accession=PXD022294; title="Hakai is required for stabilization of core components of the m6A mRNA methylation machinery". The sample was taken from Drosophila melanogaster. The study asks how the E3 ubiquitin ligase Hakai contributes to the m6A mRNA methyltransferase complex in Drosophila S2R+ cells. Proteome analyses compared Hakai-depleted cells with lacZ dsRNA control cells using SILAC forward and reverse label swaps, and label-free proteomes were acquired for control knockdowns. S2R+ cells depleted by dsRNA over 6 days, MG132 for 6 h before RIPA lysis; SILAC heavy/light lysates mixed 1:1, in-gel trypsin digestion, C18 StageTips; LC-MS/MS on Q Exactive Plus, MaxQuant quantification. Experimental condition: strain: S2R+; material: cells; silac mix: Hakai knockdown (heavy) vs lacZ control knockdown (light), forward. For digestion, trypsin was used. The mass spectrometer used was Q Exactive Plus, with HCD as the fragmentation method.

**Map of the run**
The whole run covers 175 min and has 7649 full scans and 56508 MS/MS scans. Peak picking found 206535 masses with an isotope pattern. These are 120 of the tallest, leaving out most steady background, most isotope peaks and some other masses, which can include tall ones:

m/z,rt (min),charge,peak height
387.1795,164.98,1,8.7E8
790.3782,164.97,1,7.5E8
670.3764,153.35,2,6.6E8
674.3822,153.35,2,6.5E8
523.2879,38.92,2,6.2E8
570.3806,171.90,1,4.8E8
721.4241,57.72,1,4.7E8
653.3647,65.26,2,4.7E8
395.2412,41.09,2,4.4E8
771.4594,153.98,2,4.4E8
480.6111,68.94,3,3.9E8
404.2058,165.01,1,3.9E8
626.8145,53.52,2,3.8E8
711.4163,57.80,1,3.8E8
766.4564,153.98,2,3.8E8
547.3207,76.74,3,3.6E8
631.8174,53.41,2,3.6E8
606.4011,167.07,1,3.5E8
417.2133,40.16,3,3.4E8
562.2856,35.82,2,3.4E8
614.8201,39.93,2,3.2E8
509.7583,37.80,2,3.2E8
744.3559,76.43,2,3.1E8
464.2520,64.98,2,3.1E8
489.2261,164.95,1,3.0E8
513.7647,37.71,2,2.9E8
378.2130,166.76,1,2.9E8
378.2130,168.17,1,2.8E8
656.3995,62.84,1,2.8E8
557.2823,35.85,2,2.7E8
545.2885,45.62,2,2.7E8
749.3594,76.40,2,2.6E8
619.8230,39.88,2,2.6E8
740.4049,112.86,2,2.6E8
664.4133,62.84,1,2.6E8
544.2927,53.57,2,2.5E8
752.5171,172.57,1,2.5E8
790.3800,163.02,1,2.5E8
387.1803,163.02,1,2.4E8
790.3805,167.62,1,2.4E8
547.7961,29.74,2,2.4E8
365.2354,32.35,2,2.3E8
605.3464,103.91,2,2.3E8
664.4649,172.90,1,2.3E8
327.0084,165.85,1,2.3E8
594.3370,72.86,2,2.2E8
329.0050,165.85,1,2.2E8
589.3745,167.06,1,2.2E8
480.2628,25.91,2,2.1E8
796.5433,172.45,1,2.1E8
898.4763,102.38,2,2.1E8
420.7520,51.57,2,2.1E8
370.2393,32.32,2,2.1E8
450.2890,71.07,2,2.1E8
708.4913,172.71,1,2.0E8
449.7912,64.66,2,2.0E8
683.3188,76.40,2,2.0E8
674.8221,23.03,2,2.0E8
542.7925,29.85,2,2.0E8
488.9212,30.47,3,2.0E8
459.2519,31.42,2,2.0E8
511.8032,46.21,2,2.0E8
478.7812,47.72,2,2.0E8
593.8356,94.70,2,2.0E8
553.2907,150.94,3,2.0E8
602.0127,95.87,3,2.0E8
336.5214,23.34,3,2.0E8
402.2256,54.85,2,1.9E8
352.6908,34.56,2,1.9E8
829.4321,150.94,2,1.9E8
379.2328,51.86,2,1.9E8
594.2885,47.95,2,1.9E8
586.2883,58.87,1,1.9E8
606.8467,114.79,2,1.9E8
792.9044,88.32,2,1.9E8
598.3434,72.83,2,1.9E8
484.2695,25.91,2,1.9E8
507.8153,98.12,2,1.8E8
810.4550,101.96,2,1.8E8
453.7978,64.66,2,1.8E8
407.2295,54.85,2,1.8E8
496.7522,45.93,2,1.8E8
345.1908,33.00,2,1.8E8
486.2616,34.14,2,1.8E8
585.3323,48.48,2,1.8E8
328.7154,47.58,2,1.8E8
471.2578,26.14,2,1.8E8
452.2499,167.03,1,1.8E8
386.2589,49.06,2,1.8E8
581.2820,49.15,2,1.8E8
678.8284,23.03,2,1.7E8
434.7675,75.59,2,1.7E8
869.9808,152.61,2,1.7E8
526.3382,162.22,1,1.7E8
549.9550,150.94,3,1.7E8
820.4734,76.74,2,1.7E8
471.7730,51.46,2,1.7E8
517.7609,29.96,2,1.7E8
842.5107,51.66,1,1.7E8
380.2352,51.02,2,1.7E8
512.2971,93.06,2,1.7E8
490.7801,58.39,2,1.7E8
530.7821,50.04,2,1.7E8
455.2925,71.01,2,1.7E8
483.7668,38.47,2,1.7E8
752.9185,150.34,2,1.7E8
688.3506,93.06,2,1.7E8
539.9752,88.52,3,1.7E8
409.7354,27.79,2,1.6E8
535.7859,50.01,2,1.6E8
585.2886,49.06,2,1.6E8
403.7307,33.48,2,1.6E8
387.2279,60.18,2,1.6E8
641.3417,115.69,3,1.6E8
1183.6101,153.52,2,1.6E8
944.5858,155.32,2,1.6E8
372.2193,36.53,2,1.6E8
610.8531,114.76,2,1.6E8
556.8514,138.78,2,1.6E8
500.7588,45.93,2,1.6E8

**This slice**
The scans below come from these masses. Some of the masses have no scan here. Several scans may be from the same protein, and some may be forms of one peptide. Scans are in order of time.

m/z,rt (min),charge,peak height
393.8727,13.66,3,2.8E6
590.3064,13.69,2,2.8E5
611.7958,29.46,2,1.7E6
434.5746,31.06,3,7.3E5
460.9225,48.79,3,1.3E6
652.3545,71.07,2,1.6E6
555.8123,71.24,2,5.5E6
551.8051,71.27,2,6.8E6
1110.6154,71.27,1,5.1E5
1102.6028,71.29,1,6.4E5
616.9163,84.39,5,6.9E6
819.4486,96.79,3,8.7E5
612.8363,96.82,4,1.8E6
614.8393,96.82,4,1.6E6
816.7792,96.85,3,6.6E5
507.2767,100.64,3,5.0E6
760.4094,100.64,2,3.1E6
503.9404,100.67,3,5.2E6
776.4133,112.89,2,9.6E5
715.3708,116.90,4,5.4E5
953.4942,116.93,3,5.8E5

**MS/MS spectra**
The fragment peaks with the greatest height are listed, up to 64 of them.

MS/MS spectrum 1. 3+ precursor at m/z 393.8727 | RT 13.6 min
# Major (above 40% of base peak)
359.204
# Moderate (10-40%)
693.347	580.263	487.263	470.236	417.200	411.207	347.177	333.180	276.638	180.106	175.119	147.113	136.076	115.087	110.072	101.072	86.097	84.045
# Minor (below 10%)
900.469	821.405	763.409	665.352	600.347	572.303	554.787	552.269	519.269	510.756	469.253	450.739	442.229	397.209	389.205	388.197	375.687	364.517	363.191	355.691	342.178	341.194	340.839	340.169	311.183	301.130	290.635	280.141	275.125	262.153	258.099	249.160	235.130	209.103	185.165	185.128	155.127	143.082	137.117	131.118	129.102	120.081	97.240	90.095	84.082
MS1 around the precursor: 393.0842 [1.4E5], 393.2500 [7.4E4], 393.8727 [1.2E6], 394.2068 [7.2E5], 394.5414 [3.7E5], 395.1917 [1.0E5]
Annotation:
| m/z | ion |
|---|---|
| 175.12 | y(1) +R |
| 262.15 | y(2) +S |
| 359.20 | y(3) +P |
| 180.11 | y(3)++ |
| 487.26 | y(4) +Q |
| 600.35 | y(5) +L |
| 763.41 | y(6) +Y |
| 900.47 | y(7) +H |
| 450.74 | y(7)++ |
| 519.27 | y(8)++ +H |
| 554.79 | y(9)++ +A |
| 143.08 | b(2) +AA |
| 280.14 | b(3) +H |
| 417.20 | b(4) +H |
| 209.10 | b(4)++ |
| 580.26 | b(5) +Y |
| 290.64 | b(5)++ |
| 693.35 | b(6) +L |
| 347.18 | b(6)++ |
| 821.41 | b(7) +Q |
| 411.21 | b(7)++ |
| 341.19 | y(3)-H2O |
| 342.18 | y(3)-NH3 |
| 469.25 | y(4)-H2O |
| 470.24 | y(4)-NH3 |
| 235.13 | y(4)-H2O++ |
| 442.23 | y(7)-NH3++ |
| 510.76 | y(8)-NH3++ |
| 115.09 | a(2) |
| 389.21 | a(4) |
| 552.27 | a(5) |
| 665.35 | a(6) |
| 388.20 | precursor-NH3+++ |
| 275.13 | internal HH |
| 301.13 | internal HY |
| 84.05 | Q-NH3 immonium |
| 86.10 | L/I immonium |
| 101.07 | Q immonium |
| 110.07 | H immonium |
| 136.08 | Y immonium |
Putative peptide: AAHHYLQPSR [high, 99%]

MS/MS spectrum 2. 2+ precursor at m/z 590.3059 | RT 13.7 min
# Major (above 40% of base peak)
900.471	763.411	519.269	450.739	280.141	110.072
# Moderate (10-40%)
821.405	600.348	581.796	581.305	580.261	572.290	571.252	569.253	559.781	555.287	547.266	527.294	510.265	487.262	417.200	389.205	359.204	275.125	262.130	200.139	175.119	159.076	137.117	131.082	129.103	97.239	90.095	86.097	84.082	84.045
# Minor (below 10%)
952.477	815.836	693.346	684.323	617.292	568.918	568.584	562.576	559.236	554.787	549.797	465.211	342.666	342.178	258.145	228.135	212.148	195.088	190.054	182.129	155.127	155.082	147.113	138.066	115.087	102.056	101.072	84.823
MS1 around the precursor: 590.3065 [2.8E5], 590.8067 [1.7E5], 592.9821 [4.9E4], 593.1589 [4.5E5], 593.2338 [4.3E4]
The same neutral mass as scan 1, in a different charge state and at about the same time. Shared peaks include scan 1's y(3), y(4), y(5), y(6), y(7), y(7)++, y(8)++ and y(9)++.
Annotation:
| m/z | ion |
|---|---|
| 175.12 | y(1) +R |
| 359.20 | y(3) +PS |
| 487.26 | y(4) +Q |
| 600.35 | y(5) +L |
| 763.41 | y(6) +Y |
| 900.47 | y(7) +H |
| 450.74 | y(7)++ |
| 519.27 | y(8)++ +H |
| 554.79 | y(9)++ +A |
| 280.14 | b(3) +AAH |
| 417.20 | b(4) +H |
| 580.26 | b(5) +Y |
| 693.35 | b(6) +L |
| 821.41 | b(7) +Q |
| 342.18 | y(3)-NH3 |
| 510.27 | y(8)-H2O++ |
| 262.13 | b(3)-H2O |
| 115.09 | a(2) |
| 389.21 | a(4) |
| 581.31 | precursor-H2O++ |
| 581.80 | precursor-NH3++ |
| 275.13 | internal HH |
| 84.05 | Q-NH3 immonium |
| 86.10 | L/I immonium |
| 101.07 | Q immonium |
| 110.07 | H immonium |
| 555.29 | y(9)++ isotope |
Putative peptide: AAHHYLQPSR [high, 99%]

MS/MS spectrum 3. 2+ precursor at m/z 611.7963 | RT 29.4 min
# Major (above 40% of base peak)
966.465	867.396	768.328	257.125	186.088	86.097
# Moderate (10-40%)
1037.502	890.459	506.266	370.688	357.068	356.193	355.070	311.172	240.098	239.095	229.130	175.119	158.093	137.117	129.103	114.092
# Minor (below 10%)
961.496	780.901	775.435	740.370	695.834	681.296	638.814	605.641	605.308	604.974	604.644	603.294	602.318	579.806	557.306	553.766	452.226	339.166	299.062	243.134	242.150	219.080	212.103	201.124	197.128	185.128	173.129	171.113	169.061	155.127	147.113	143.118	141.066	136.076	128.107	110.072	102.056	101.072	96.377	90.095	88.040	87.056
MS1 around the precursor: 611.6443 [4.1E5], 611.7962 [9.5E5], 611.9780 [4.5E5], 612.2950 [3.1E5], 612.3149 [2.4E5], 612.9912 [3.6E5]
Annotation:
| m/z | ion |
|---|---|
| 175.12 | y(1) +R |
| 452.23 | y(3) +NY |
| 681.30 | y(5) +ND |
| 768.33 | y(6) +S |
| 867.40 | y(7) +V |
| 966.47 | y(8) +V |
| 1037.50 | y(9) +A |
| 186.09 | b(2) +NA |
| 257.13 | b(3) +A |
| 356.19 | b(4) +V |
| 169.06 | b(2)-NH3 |
| 240.10 | b(3)-NH3 |
| 339.17 | b(4)-NH3 |
| 87.06 | a(1) |
| 158.09 | a(2) |
| 229.13 | a(3) |
| 143.12 | internal AV-CO |
| 171.11 | internal AV |
| 242.15 | internal AAV |
| 88.04 | D immonium |
| 136.08 | Y immonium |
Putative peptide: NAAVVSNDNYR [high, 99%]

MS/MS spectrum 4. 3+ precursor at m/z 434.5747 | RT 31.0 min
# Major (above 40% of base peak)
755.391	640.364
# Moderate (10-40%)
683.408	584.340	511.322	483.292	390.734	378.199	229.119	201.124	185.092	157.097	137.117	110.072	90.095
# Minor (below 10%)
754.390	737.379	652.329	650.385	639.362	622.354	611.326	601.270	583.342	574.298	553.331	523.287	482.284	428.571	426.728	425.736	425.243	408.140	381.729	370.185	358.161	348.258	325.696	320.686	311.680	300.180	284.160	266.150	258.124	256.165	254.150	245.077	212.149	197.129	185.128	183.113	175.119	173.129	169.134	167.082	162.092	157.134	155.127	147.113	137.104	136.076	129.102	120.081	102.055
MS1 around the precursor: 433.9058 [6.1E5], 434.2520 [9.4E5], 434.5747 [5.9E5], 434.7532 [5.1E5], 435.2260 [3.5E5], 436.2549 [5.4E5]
Annotation:
| m/z | ion |
|---|---|
| 155.13 | y(1) +K(+8) |
| 553.33 | y(4) +FK(+8)D |
| 650.39 | y(5) +P |
| 325.70 | y(5)++ |
| 523.29 | b(4) |
| 652.33 | b(5) +E |
| 574.30 | b(9)++ |
| 137.12 | y(1)-H2O |
| 428.57 | precursor-H2O+++ |
| 102.06 | E immonium |
| 120.08 | F immonium |
Putative peptide: NR(+10)LEEPFK(+8)DK(+8) [very low, 30%]

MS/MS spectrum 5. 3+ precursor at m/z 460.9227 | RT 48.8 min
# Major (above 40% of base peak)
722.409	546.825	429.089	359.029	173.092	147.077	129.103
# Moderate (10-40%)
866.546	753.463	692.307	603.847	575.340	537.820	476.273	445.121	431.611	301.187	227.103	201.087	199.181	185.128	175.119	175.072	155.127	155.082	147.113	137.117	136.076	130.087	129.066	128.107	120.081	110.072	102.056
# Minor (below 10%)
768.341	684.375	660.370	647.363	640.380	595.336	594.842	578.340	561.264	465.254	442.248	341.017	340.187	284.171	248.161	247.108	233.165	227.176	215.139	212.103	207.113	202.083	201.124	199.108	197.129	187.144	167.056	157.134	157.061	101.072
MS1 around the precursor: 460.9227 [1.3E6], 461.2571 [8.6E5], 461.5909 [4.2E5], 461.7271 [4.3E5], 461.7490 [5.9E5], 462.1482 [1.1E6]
Annotation:
| m/z | ion |
|---|---|
| 147.11 | y(1) +K |
| 284.17 | y(2) +H |
| 640.38 | y(5) +DKL |
| 753.46 | y(6) +L |
| 866.55 | y(7) +L |
| 546.83 | y(9)++ +PE |
| 603.85 | y(10)++ +N |
| 647.36 | y(11)++ +S |
| 175.07 | b(2) +SS |
| 129.10 | y(1)-H2O |
| 130.09 | y(1)-NH3 |
| 537.82 | y(9)-H2O++ |
| 594.84 | y(10)-H2O++ |
| 595.34 | y(10)-NH3++ |
| 157.06 | b(2)-H2O |
| 147.08 | a(2) |
| 340.19 | internal PEL |
| 102.06 | E immonium |
| 110.07 | H immonium |
Putative peptide: SSNPELLDKLHK [high, 99%]

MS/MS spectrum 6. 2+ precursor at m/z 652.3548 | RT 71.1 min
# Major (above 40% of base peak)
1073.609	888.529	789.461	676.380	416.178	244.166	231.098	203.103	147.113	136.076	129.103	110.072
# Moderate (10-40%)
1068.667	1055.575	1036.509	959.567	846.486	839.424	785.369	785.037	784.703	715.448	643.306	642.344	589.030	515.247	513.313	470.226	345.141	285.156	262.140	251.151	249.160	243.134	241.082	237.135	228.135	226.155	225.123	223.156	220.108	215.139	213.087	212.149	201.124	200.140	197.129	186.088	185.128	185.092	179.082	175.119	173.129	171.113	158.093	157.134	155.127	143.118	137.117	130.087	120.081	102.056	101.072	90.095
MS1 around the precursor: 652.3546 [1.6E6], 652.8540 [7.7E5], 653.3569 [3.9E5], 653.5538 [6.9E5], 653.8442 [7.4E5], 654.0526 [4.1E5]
Annotation:
| m/z | ion |
|---|---|
| 155.13 | y(1) +K(+8) |
| 212.15 | y(2) +G |
| 513.31 | y(5) +STI |
| 676.38 | y(6) +Y |
| 789.46 | y(7) +L |
| 888.53 | y(8) +V |
| 959.57 | y(9) +A |
| 1073.61 | y(10) +N |
| 231.10 | b(2) +TE |
| 345.14 | b(3) +N |
| 416.18 | b(4) +A |
| 515.25 | b(5) +V |
| 137.12 | y(1)-H2O |
| 213.09 | b(2)-H2O |
| 203.10 | a(2) |
| 143.12 | internal AV-CO |
| 158.09 | internal NA-CO |
| 171.11 | internal AV |
| 186.09 | internal NA |
| 197.13 | internal TI-H2O |
| 215.14 | internal TI |
| 285.16 | internal NAV |
| 102.06 | E immonium |
| 136.08 | Y immonium |
Putative peptide: TENAVLYSTIGK(+8) [high, 99%]

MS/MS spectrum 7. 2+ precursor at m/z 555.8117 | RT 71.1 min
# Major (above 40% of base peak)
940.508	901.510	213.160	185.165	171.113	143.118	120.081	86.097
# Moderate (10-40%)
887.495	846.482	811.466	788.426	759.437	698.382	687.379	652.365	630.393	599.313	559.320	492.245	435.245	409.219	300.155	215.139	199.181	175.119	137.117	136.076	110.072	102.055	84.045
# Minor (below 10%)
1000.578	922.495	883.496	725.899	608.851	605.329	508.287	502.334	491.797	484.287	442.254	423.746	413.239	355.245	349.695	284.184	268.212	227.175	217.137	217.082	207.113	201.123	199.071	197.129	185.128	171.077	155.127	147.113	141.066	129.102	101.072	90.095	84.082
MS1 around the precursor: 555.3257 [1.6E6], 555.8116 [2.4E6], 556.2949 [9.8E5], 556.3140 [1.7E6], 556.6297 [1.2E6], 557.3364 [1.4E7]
Annotation:
| m/z | ion |
|---|---|
| 155.13 | y(1) +K(+8) |
| 268.21 | y(2) +L |
| 355.25 | y(3) +S |
| 484.29 | y(4) +E |
| 599.31 | y(5) +D |
| 698.38 | y(6) +V |
| 349.70 | y(6)++ |
| 811.47 | y(7) +L |
| 940.51 | y(8) +E |
| 171.11 | b(2) +AV |
| 300.16 | b(3) +E |
| 413.24 | b(4) +L |
| 137.12 | y(1)-H2O |
| 922.50 | y(8)-H2O |
| 143.12 | a(2) |
| 84.05 | E-H2O immonium |
| 86.10 | L/I immonium |
| 102.06 | E immonium |
Putative peptide: AVELVDESLK(+8) [high, 99%]

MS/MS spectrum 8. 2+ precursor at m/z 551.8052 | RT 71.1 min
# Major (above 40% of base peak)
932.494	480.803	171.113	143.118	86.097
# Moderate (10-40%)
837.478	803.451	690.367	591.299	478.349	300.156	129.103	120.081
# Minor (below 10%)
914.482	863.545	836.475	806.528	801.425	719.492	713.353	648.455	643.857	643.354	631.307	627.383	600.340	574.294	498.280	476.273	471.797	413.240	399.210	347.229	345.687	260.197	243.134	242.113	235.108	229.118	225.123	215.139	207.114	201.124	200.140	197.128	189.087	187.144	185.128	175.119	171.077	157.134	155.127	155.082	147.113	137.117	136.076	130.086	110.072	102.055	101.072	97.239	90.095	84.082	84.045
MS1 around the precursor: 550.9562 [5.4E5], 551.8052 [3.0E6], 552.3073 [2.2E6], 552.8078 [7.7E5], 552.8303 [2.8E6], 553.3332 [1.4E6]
Against scan 7, the neutral mass is about 8.01 Da lighter. Shared peaks include scan 7's b(2), b(3) and b(4). Moved by the same mass: that scan's y(1) to 147.11, y(2) to 260.20, y(3) to 347.23, y(4) to 476.27, y(5) to 591.30.
Annotation:
| m/z | ion |
|---|---|
| 147.11 | y(1) +K |
| 260.20 | y(2) +L |
| 347.23 | y(3) +S |
| 476.27 | y(4) +E |
| 591.30 | y(5) +D |
| 690.37 | y(6) +V |
| 345.69 | y(6)++ |
| 803.45 | y(7) +L |
| 932.49 | y(8) +E |
| 171.11 | b(2) +AV |
| 300.16 | b(3) +E |
| 413.24 | b(4) +L |
| 129.10 | y(1)-H2O |
| 130.09 | y(1)-NH3 |
| 914.48 | y(8)-H2O |
| 143.12 | a(2) |
| 201.12 | internal SL |
| 215.14 | internal EL-CO |
| 225.12 | internal EL-H2O |
| 229.12 | internal VE |
| 243.13 | internal EL |
| 84.05 | E-H2O immonium |
| 84.08 | K-NH3 immonium |
| 86.10 | L/I immonium |
| 102.06 | E immonium |
Putative peptide: AVELVDESLK [high, 99%]

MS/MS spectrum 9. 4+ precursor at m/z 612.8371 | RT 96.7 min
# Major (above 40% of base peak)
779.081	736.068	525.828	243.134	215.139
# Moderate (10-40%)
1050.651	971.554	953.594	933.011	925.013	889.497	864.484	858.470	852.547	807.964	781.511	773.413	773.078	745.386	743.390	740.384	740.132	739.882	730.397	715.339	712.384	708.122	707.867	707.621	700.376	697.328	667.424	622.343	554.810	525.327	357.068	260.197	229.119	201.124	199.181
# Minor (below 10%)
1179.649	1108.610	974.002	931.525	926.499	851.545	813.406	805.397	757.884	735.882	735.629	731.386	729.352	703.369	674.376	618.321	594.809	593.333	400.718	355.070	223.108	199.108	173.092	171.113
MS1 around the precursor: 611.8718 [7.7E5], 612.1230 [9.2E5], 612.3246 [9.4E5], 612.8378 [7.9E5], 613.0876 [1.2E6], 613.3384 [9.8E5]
Annotation:
| m/z | ion |
|---|---|
| 260.20 | y(2) +LK |
| 745.39 | y(6) |
| 858.47 | y(7) +I |
| 971.55 | y(8) +L |
| 1108.61 | y(9) +H |
| 554.81 | y(9)++ |
| 1179.65 | y(10) +A |
| 864.48 | y(15)++ |
| 933.01 | y(16)++ +H |
| 622.34 | y(16)+++ |
| 674.38 | y(18)+++ +GV |
| 712.38 | y(19)+++ +N |
| 736.07 | y(20)+++ +A |
| 779.08 | y(21)+++ +E |
| 243.13 | b(2) +LE |
| 215.14 | a(2) |
Putative peptide: LEANGVHAVQHLAHLINNQELK [high, 99%]

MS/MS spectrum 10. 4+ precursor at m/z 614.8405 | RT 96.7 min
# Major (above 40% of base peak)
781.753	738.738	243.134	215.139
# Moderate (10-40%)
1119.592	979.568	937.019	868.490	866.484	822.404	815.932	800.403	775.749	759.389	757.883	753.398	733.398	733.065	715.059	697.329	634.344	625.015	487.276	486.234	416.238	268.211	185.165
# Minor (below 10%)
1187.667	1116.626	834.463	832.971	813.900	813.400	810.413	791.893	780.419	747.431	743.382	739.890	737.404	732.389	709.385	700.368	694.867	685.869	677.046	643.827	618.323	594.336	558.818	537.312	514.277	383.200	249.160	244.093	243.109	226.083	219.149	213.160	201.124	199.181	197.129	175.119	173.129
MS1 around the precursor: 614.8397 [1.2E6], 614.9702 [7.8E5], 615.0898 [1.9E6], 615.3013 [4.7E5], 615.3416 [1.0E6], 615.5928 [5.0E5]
Compared with scan 9, the neutral mass is about 8.01 Da heavier. Recurring here: scan 9's b(2). Moved by the same mass: scan 9's y(2) to 268.21, y(6) to 753.40, y(7) to 866.48, y(8) to 979.57, y(9) to 1116.63.
Annotation:
| m/z | ion |
|---|---|
| 268.21 | y(2) +LK(+8) |
| 753.40 | y(6) |
| 866.48 | y(7) +I |
| 979.57 | y(8) +L |
| 1116.63 | y(9) +H |
| 558.82 | y(9)++ |
| 1187.67 | y(10) +A |
| 594.34 | y(10)++ |
| 832.97 | y(14)++ |
| 868.49 | y(15)++ +A |
| 937.02 | y(16)++ +H |
| 625.02 | y(16)+++ |
| 677.05 | y(18)+++ +GV |
| 715.06 | y(19)+++ +N |
| 738.74 | y(20)+++ +A |
| 781.75 | y(21)+++ +E |
| 243.13 | b(2) +LE |
| 215.14 | a(2) |
| 243.11 | internal NQ |
Putative peptide: LEANGVHAVQHLAHLINNQELK(+8) [high, 99%]

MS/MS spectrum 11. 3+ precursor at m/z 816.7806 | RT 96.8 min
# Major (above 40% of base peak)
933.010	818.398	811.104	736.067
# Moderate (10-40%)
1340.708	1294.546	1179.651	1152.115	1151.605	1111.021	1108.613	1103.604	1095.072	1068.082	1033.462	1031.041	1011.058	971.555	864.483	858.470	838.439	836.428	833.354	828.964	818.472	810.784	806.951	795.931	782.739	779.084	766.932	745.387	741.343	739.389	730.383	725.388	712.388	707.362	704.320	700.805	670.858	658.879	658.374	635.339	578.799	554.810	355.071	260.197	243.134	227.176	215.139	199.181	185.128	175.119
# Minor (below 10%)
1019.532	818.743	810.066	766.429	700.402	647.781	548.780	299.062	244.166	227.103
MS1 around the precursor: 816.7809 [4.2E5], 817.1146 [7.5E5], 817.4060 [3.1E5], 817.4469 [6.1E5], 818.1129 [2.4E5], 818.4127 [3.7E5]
The same neutral mass as scan 9, at another charge and at about the same time. Recurring here: scan 9's y(9), y(9)++, y(10), y(15)++, y(16)++, y(19)+++, y(20)+++ and y(21)+++.
Annotation:
| m/z | ion |
|---|---|
| 260.20 | y(2) +LK |
| 745.39 | y(6) |
| 858.47 | y(7) +I |
| 971.56 | y(8) +L |
| 1108.61 | y(9) +H |
| 554.81 | y(9)++ |
| 1179.65 | y(10) +A |
| 828.96 | y(14)++ |
| 864.48 | y(15)++ +A |
| 933.01 | y(16)++ +H |
| 1011.06 | y(18)++ +GV |
| 1068.08 | y(19)++ +N |
| 712.39 | y(19)+++ |
| 1103.60 | y(20)++ +A |
| 736.07 | y(20)+++ |
| 779.08 | y(21)+++ +E |
| 243.13 | b(2) +LE |
| 1019.53 | b(10) |
| 578.80 | b(11)++ +H |
| 635.34 | b(12)++ +L |
| 1340.71 | b(13) +A |
| 670.86 | b(13)++ |
| 739.39 | b(14)++ +H |
| 795.93 | b(15)++ +L |
| 1095.07 | b(20)++ |
| 1151.61 | b(21)++ +L |
| 730.38 | b(14)-H2O++ |
| 215.14 | a(2) |
| 811.10 | precursor-NH3+++ |
| 185.13 | internal LA |
| 199.18 | internal LI-CO |
| 227.18 | internal LI |
| 1152.12 | b(21)++ isotope |
Putative peptide: LEANGVHAVQHLAHLINNQELK [high, 99%]

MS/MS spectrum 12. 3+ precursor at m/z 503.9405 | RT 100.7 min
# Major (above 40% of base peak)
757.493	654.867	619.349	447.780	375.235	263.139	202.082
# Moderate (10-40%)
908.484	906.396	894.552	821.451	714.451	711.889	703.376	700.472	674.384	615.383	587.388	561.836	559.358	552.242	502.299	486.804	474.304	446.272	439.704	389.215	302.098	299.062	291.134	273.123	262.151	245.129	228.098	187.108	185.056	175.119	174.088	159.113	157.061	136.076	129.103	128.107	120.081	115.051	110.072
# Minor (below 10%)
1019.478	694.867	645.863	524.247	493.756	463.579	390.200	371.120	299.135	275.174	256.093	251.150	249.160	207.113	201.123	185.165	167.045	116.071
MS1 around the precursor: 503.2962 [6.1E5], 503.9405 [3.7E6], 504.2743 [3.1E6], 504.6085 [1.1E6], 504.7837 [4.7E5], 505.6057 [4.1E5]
Annotation:
| m/z | ion |
|---|---|
| 175.12 | y(1) +R |
| 262.15 | y(2) +S |
| 375.24 | y(3) +L |
| 474.30 | y(4) +V |
| 587.39 | y(5) +L |
| 700.47 | y(6) +L |
| 757.49 | y(7) +G |
| 894.55 | y(8) +H |
| 447.78 | y(8)++ |
| 561.84 | y(10)++ +DL |
| 619.35 | y(11)++ +D |
| 654.87 | y(12)++ +A |
| 711.89 | y(13)++ +N |
| 202.08 | b(2) +SN |
| 273.12 | b(3) +A |
| 645.86 | y(12)-H2O++ |
| 703.38 | y(13)-NH3++ |
| 185.06 | b(2)-NH3 |
| 256.09 | b(3)-NH3 |
| 371.12 | b(4)-NH3 |
| 906.40 | b(9)-NH3 |
| 1019.48 | b(10)-NH3 |
| 174.09 | a(2) |
| 201.12 | internal LS |
| 251.15 | internal LH |
| 302.10 | internal ADD |
| 110.07 | H immonium |
Putative peptide: SNADDLHGLLVLSR [high, 99%]

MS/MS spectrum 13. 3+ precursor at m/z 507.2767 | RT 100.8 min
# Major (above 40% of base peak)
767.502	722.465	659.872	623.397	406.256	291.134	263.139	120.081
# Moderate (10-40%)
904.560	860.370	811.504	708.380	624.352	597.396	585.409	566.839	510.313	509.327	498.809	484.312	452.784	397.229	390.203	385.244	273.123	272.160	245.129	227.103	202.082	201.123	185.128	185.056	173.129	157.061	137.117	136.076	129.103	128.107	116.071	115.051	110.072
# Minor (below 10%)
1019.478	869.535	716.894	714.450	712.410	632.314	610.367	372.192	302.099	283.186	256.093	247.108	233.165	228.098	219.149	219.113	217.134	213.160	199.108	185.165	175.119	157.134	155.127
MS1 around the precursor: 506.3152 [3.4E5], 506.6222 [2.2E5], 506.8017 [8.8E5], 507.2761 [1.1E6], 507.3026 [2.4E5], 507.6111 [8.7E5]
Relative to scan 12, the neutral mass is about 10.01 Da heavier. Shared peaks include that scan's b(2). Shifted by that mass: scan 12's y(1) to 185.13, y(2) to 272.16, y(3) to 385.24, y(4) to 484.31, y(5) to 597.40.
Annotation:
| m/z | ion |
|---|---|
| 185.13 | y(1) +R(+10) |
| 272.16 | y(2) +S |
| 385.24 | y(3) +L |
| 484.31 | y(4) +V |
| 597.40 | y(5) +L |
| 767.50 | y(7) +GL |
| 904.56 | y(8) +H |
| 452.78 | y(8)++ |
| 509.33 | y(9)++ +L |
| 566.84 | y(10)++ +D |
| 624.35 | y(11)++ +D |
| 659.87 | y(12)++ +A |
| 716.89 | y(13)++ +N |
| 202.08 | b(2) +SN |
| 708.38 | y(13)-NH3++ |
| 185.06 | b(2)-NH3 |
| 256.09 | b(3)-NH3 |
| 1019.48 | b(10)-NH3 |
| 302.10 | internal ADD |
| 110.07 | H immonium |
Putative peptide: SNADDLHGLLVLSR(+10) [high, 99%]

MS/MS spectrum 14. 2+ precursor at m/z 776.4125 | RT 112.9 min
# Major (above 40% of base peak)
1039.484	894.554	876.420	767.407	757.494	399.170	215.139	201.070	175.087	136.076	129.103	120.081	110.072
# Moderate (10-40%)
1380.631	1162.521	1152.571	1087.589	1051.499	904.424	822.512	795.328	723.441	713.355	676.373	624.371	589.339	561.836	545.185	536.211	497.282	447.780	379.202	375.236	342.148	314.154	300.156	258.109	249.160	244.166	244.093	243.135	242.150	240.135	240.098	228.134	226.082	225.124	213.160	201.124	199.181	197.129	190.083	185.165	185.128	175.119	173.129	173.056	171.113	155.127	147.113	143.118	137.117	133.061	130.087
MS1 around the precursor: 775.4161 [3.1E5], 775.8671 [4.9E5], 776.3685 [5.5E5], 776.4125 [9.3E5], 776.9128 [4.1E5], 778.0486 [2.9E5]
Against scan 12, the neutral mass is about 42.01 Da heavier. The peaks in common include that scan's y(1), y(3), y(7), y(8), y(8)++ and y(10)++. Moved by the same mass: scan 12's b(2) to 244.09.
Annotation:
| m/z | ion |
|---|---|
| 175.12 | y(1) +R |
| 375.24 | y(3) +LS |
| 757.49 | y(7) |
| 894.55 | y(8) +H |
| 447.78 | y(8)++ |
| 561.84 | y(10)++ +DL |
| 244.09 | b(2) +(ac)-SN |
| 545.19 | b(5) +ADD |
| 795.33 | b(7) +LH |
| 226.08 | b(2)-H2O |
| 767.41 | precursor-H2O++ |
| 110.07 | H immonium |
Putative peptide: (ac)-SNADDLHGLLVLSR [medium, 70%]

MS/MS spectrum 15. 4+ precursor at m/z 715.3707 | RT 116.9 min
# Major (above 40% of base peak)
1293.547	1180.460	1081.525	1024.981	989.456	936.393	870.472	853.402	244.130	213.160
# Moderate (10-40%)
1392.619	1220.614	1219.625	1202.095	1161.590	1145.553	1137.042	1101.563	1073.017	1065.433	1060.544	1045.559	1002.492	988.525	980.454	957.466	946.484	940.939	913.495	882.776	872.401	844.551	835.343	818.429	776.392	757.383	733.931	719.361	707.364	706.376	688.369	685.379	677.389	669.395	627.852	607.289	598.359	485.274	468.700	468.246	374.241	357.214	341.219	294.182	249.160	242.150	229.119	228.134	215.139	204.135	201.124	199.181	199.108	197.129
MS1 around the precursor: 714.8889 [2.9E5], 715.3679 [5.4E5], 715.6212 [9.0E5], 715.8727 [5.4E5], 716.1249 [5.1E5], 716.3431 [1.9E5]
Annotation:
| m/z | ion |
|---|---|
| 204.14 | y(2) +GK |
| 607.29 | y(5) +M(ox)QQ |
| 835.34 | y(6) +C(nem) |
| 936.39 | y(7) +T |
| 468.70 | y(7)++ |
| 1065.43 | y(8) +E |
| 1180.46 | y(9) +D |
| 1293.55 | y(10) +L |
| 1392.62 | y(11) +V |
| 872.40 | y(14)++ +THL |
| 940.94 | y(15)++ +H |
| 989.46 | y(16)++ +P |
| 1024.98 | y(17)++ +A |
| 1081.53 | y(18)++ +L |
| 1145.55 | y(19)++ +Q |
| 1202.10 | y(20)++ +L |
| 882.78 | y(23)+++ +SGV |
| 213.16 | b(2) +LV |
| 357.21 | b(4) +SG |
| 677.39 | b(13)++ |
| 733.93 | b(14)++ +L |
| 957.47 | y(16)-CH4SO++ |
| 980.45 | y(16)-H2O++ |
| 1073.02 | y(18)-NH3++ |
| 1137.04 | y(19)-NH3++ |
| 201.12 | internal LD-CO |
| 229.12 | internal LD |
| 242.15 | internal LQ |
| 244.13 | internal VSG |
| 341.22 | internal VLQ |
| 685.38 | internal PHTHLV |
Putative peptide: LVSGVLQLAPHTHLVLDETC(nem)M(ox)QQGK [high, 99%]

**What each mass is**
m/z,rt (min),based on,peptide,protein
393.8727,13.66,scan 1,AAHHYLQPSR,CG3430
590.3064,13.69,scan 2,AAHHYLQPSR,CG3430
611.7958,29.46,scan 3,NAAVVSNDNYR,RNase NYN domain-containing protein (Q9W135)
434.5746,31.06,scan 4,NR(+10)LEEPFK(+8)DK(+8) (only a guess),"Cnx99A, if the peptide is right"
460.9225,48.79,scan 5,SSNPELLDKLHK,RNase NYN domain-containing protein (Q9W135)
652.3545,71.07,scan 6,TENAVLYSTIGK(+8),RNase NYN domain-containing protein (Q9W135)
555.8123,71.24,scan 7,AVELVDESLK(+8),CG3430
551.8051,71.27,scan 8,AVELVDESLK,CG3430
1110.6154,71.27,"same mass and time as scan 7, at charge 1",AVELVDESLK(+8),CG3430
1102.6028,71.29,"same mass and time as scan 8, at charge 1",AVELVDESLK,CG3430
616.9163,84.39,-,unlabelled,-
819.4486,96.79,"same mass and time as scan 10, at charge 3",LEANGVHAVQHLAHLINNQELK(+8),CG3430
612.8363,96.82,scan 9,LEANGVHAVQHLAHLINNQELK,CG3430
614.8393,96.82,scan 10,LEANGVHAVQHLAHLINNQELK(+8),CG3430
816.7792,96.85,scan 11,LEANGVHAVQHLAHLINNQELK,CG3430
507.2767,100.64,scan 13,SNADDLHGLLVLSR(+10),CG3430
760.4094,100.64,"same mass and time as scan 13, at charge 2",SNADDLHGLLVLSR(+10),CG3430
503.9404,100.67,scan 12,SNADDLHGLLVLSR,CG3430
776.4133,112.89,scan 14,(ac)-SNADDLHGLLVLSR (uncertain),"CG3430, if the peptide is right"
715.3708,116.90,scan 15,LVSGVLQLAPHTHLVLDETC(nem)M(ox)QQGK,CG3430
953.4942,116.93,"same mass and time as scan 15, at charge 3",LVSGVLQLAPHTHLVLDETC(nem)M(ox)QQGK,CG3430

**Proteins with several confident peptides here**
- Scans 1, 2, 7, 8, 9, 10, 11, 12, 13 and 15: 5 peptides of Mini-chromosome maintenance complex-binding protein (CG3430, Q9VM60). These scans cover residues 405-451, 491-510 and 550-563 of its 605 residues. Scan 14 may belong here too.
- Scans 3, 5 and 6: 3 peptides of RNase NYN domain-containing protein (CG13588, Q9W135). These scans cover residues 222-233, 395-406 and 439-449 of its 496 residues.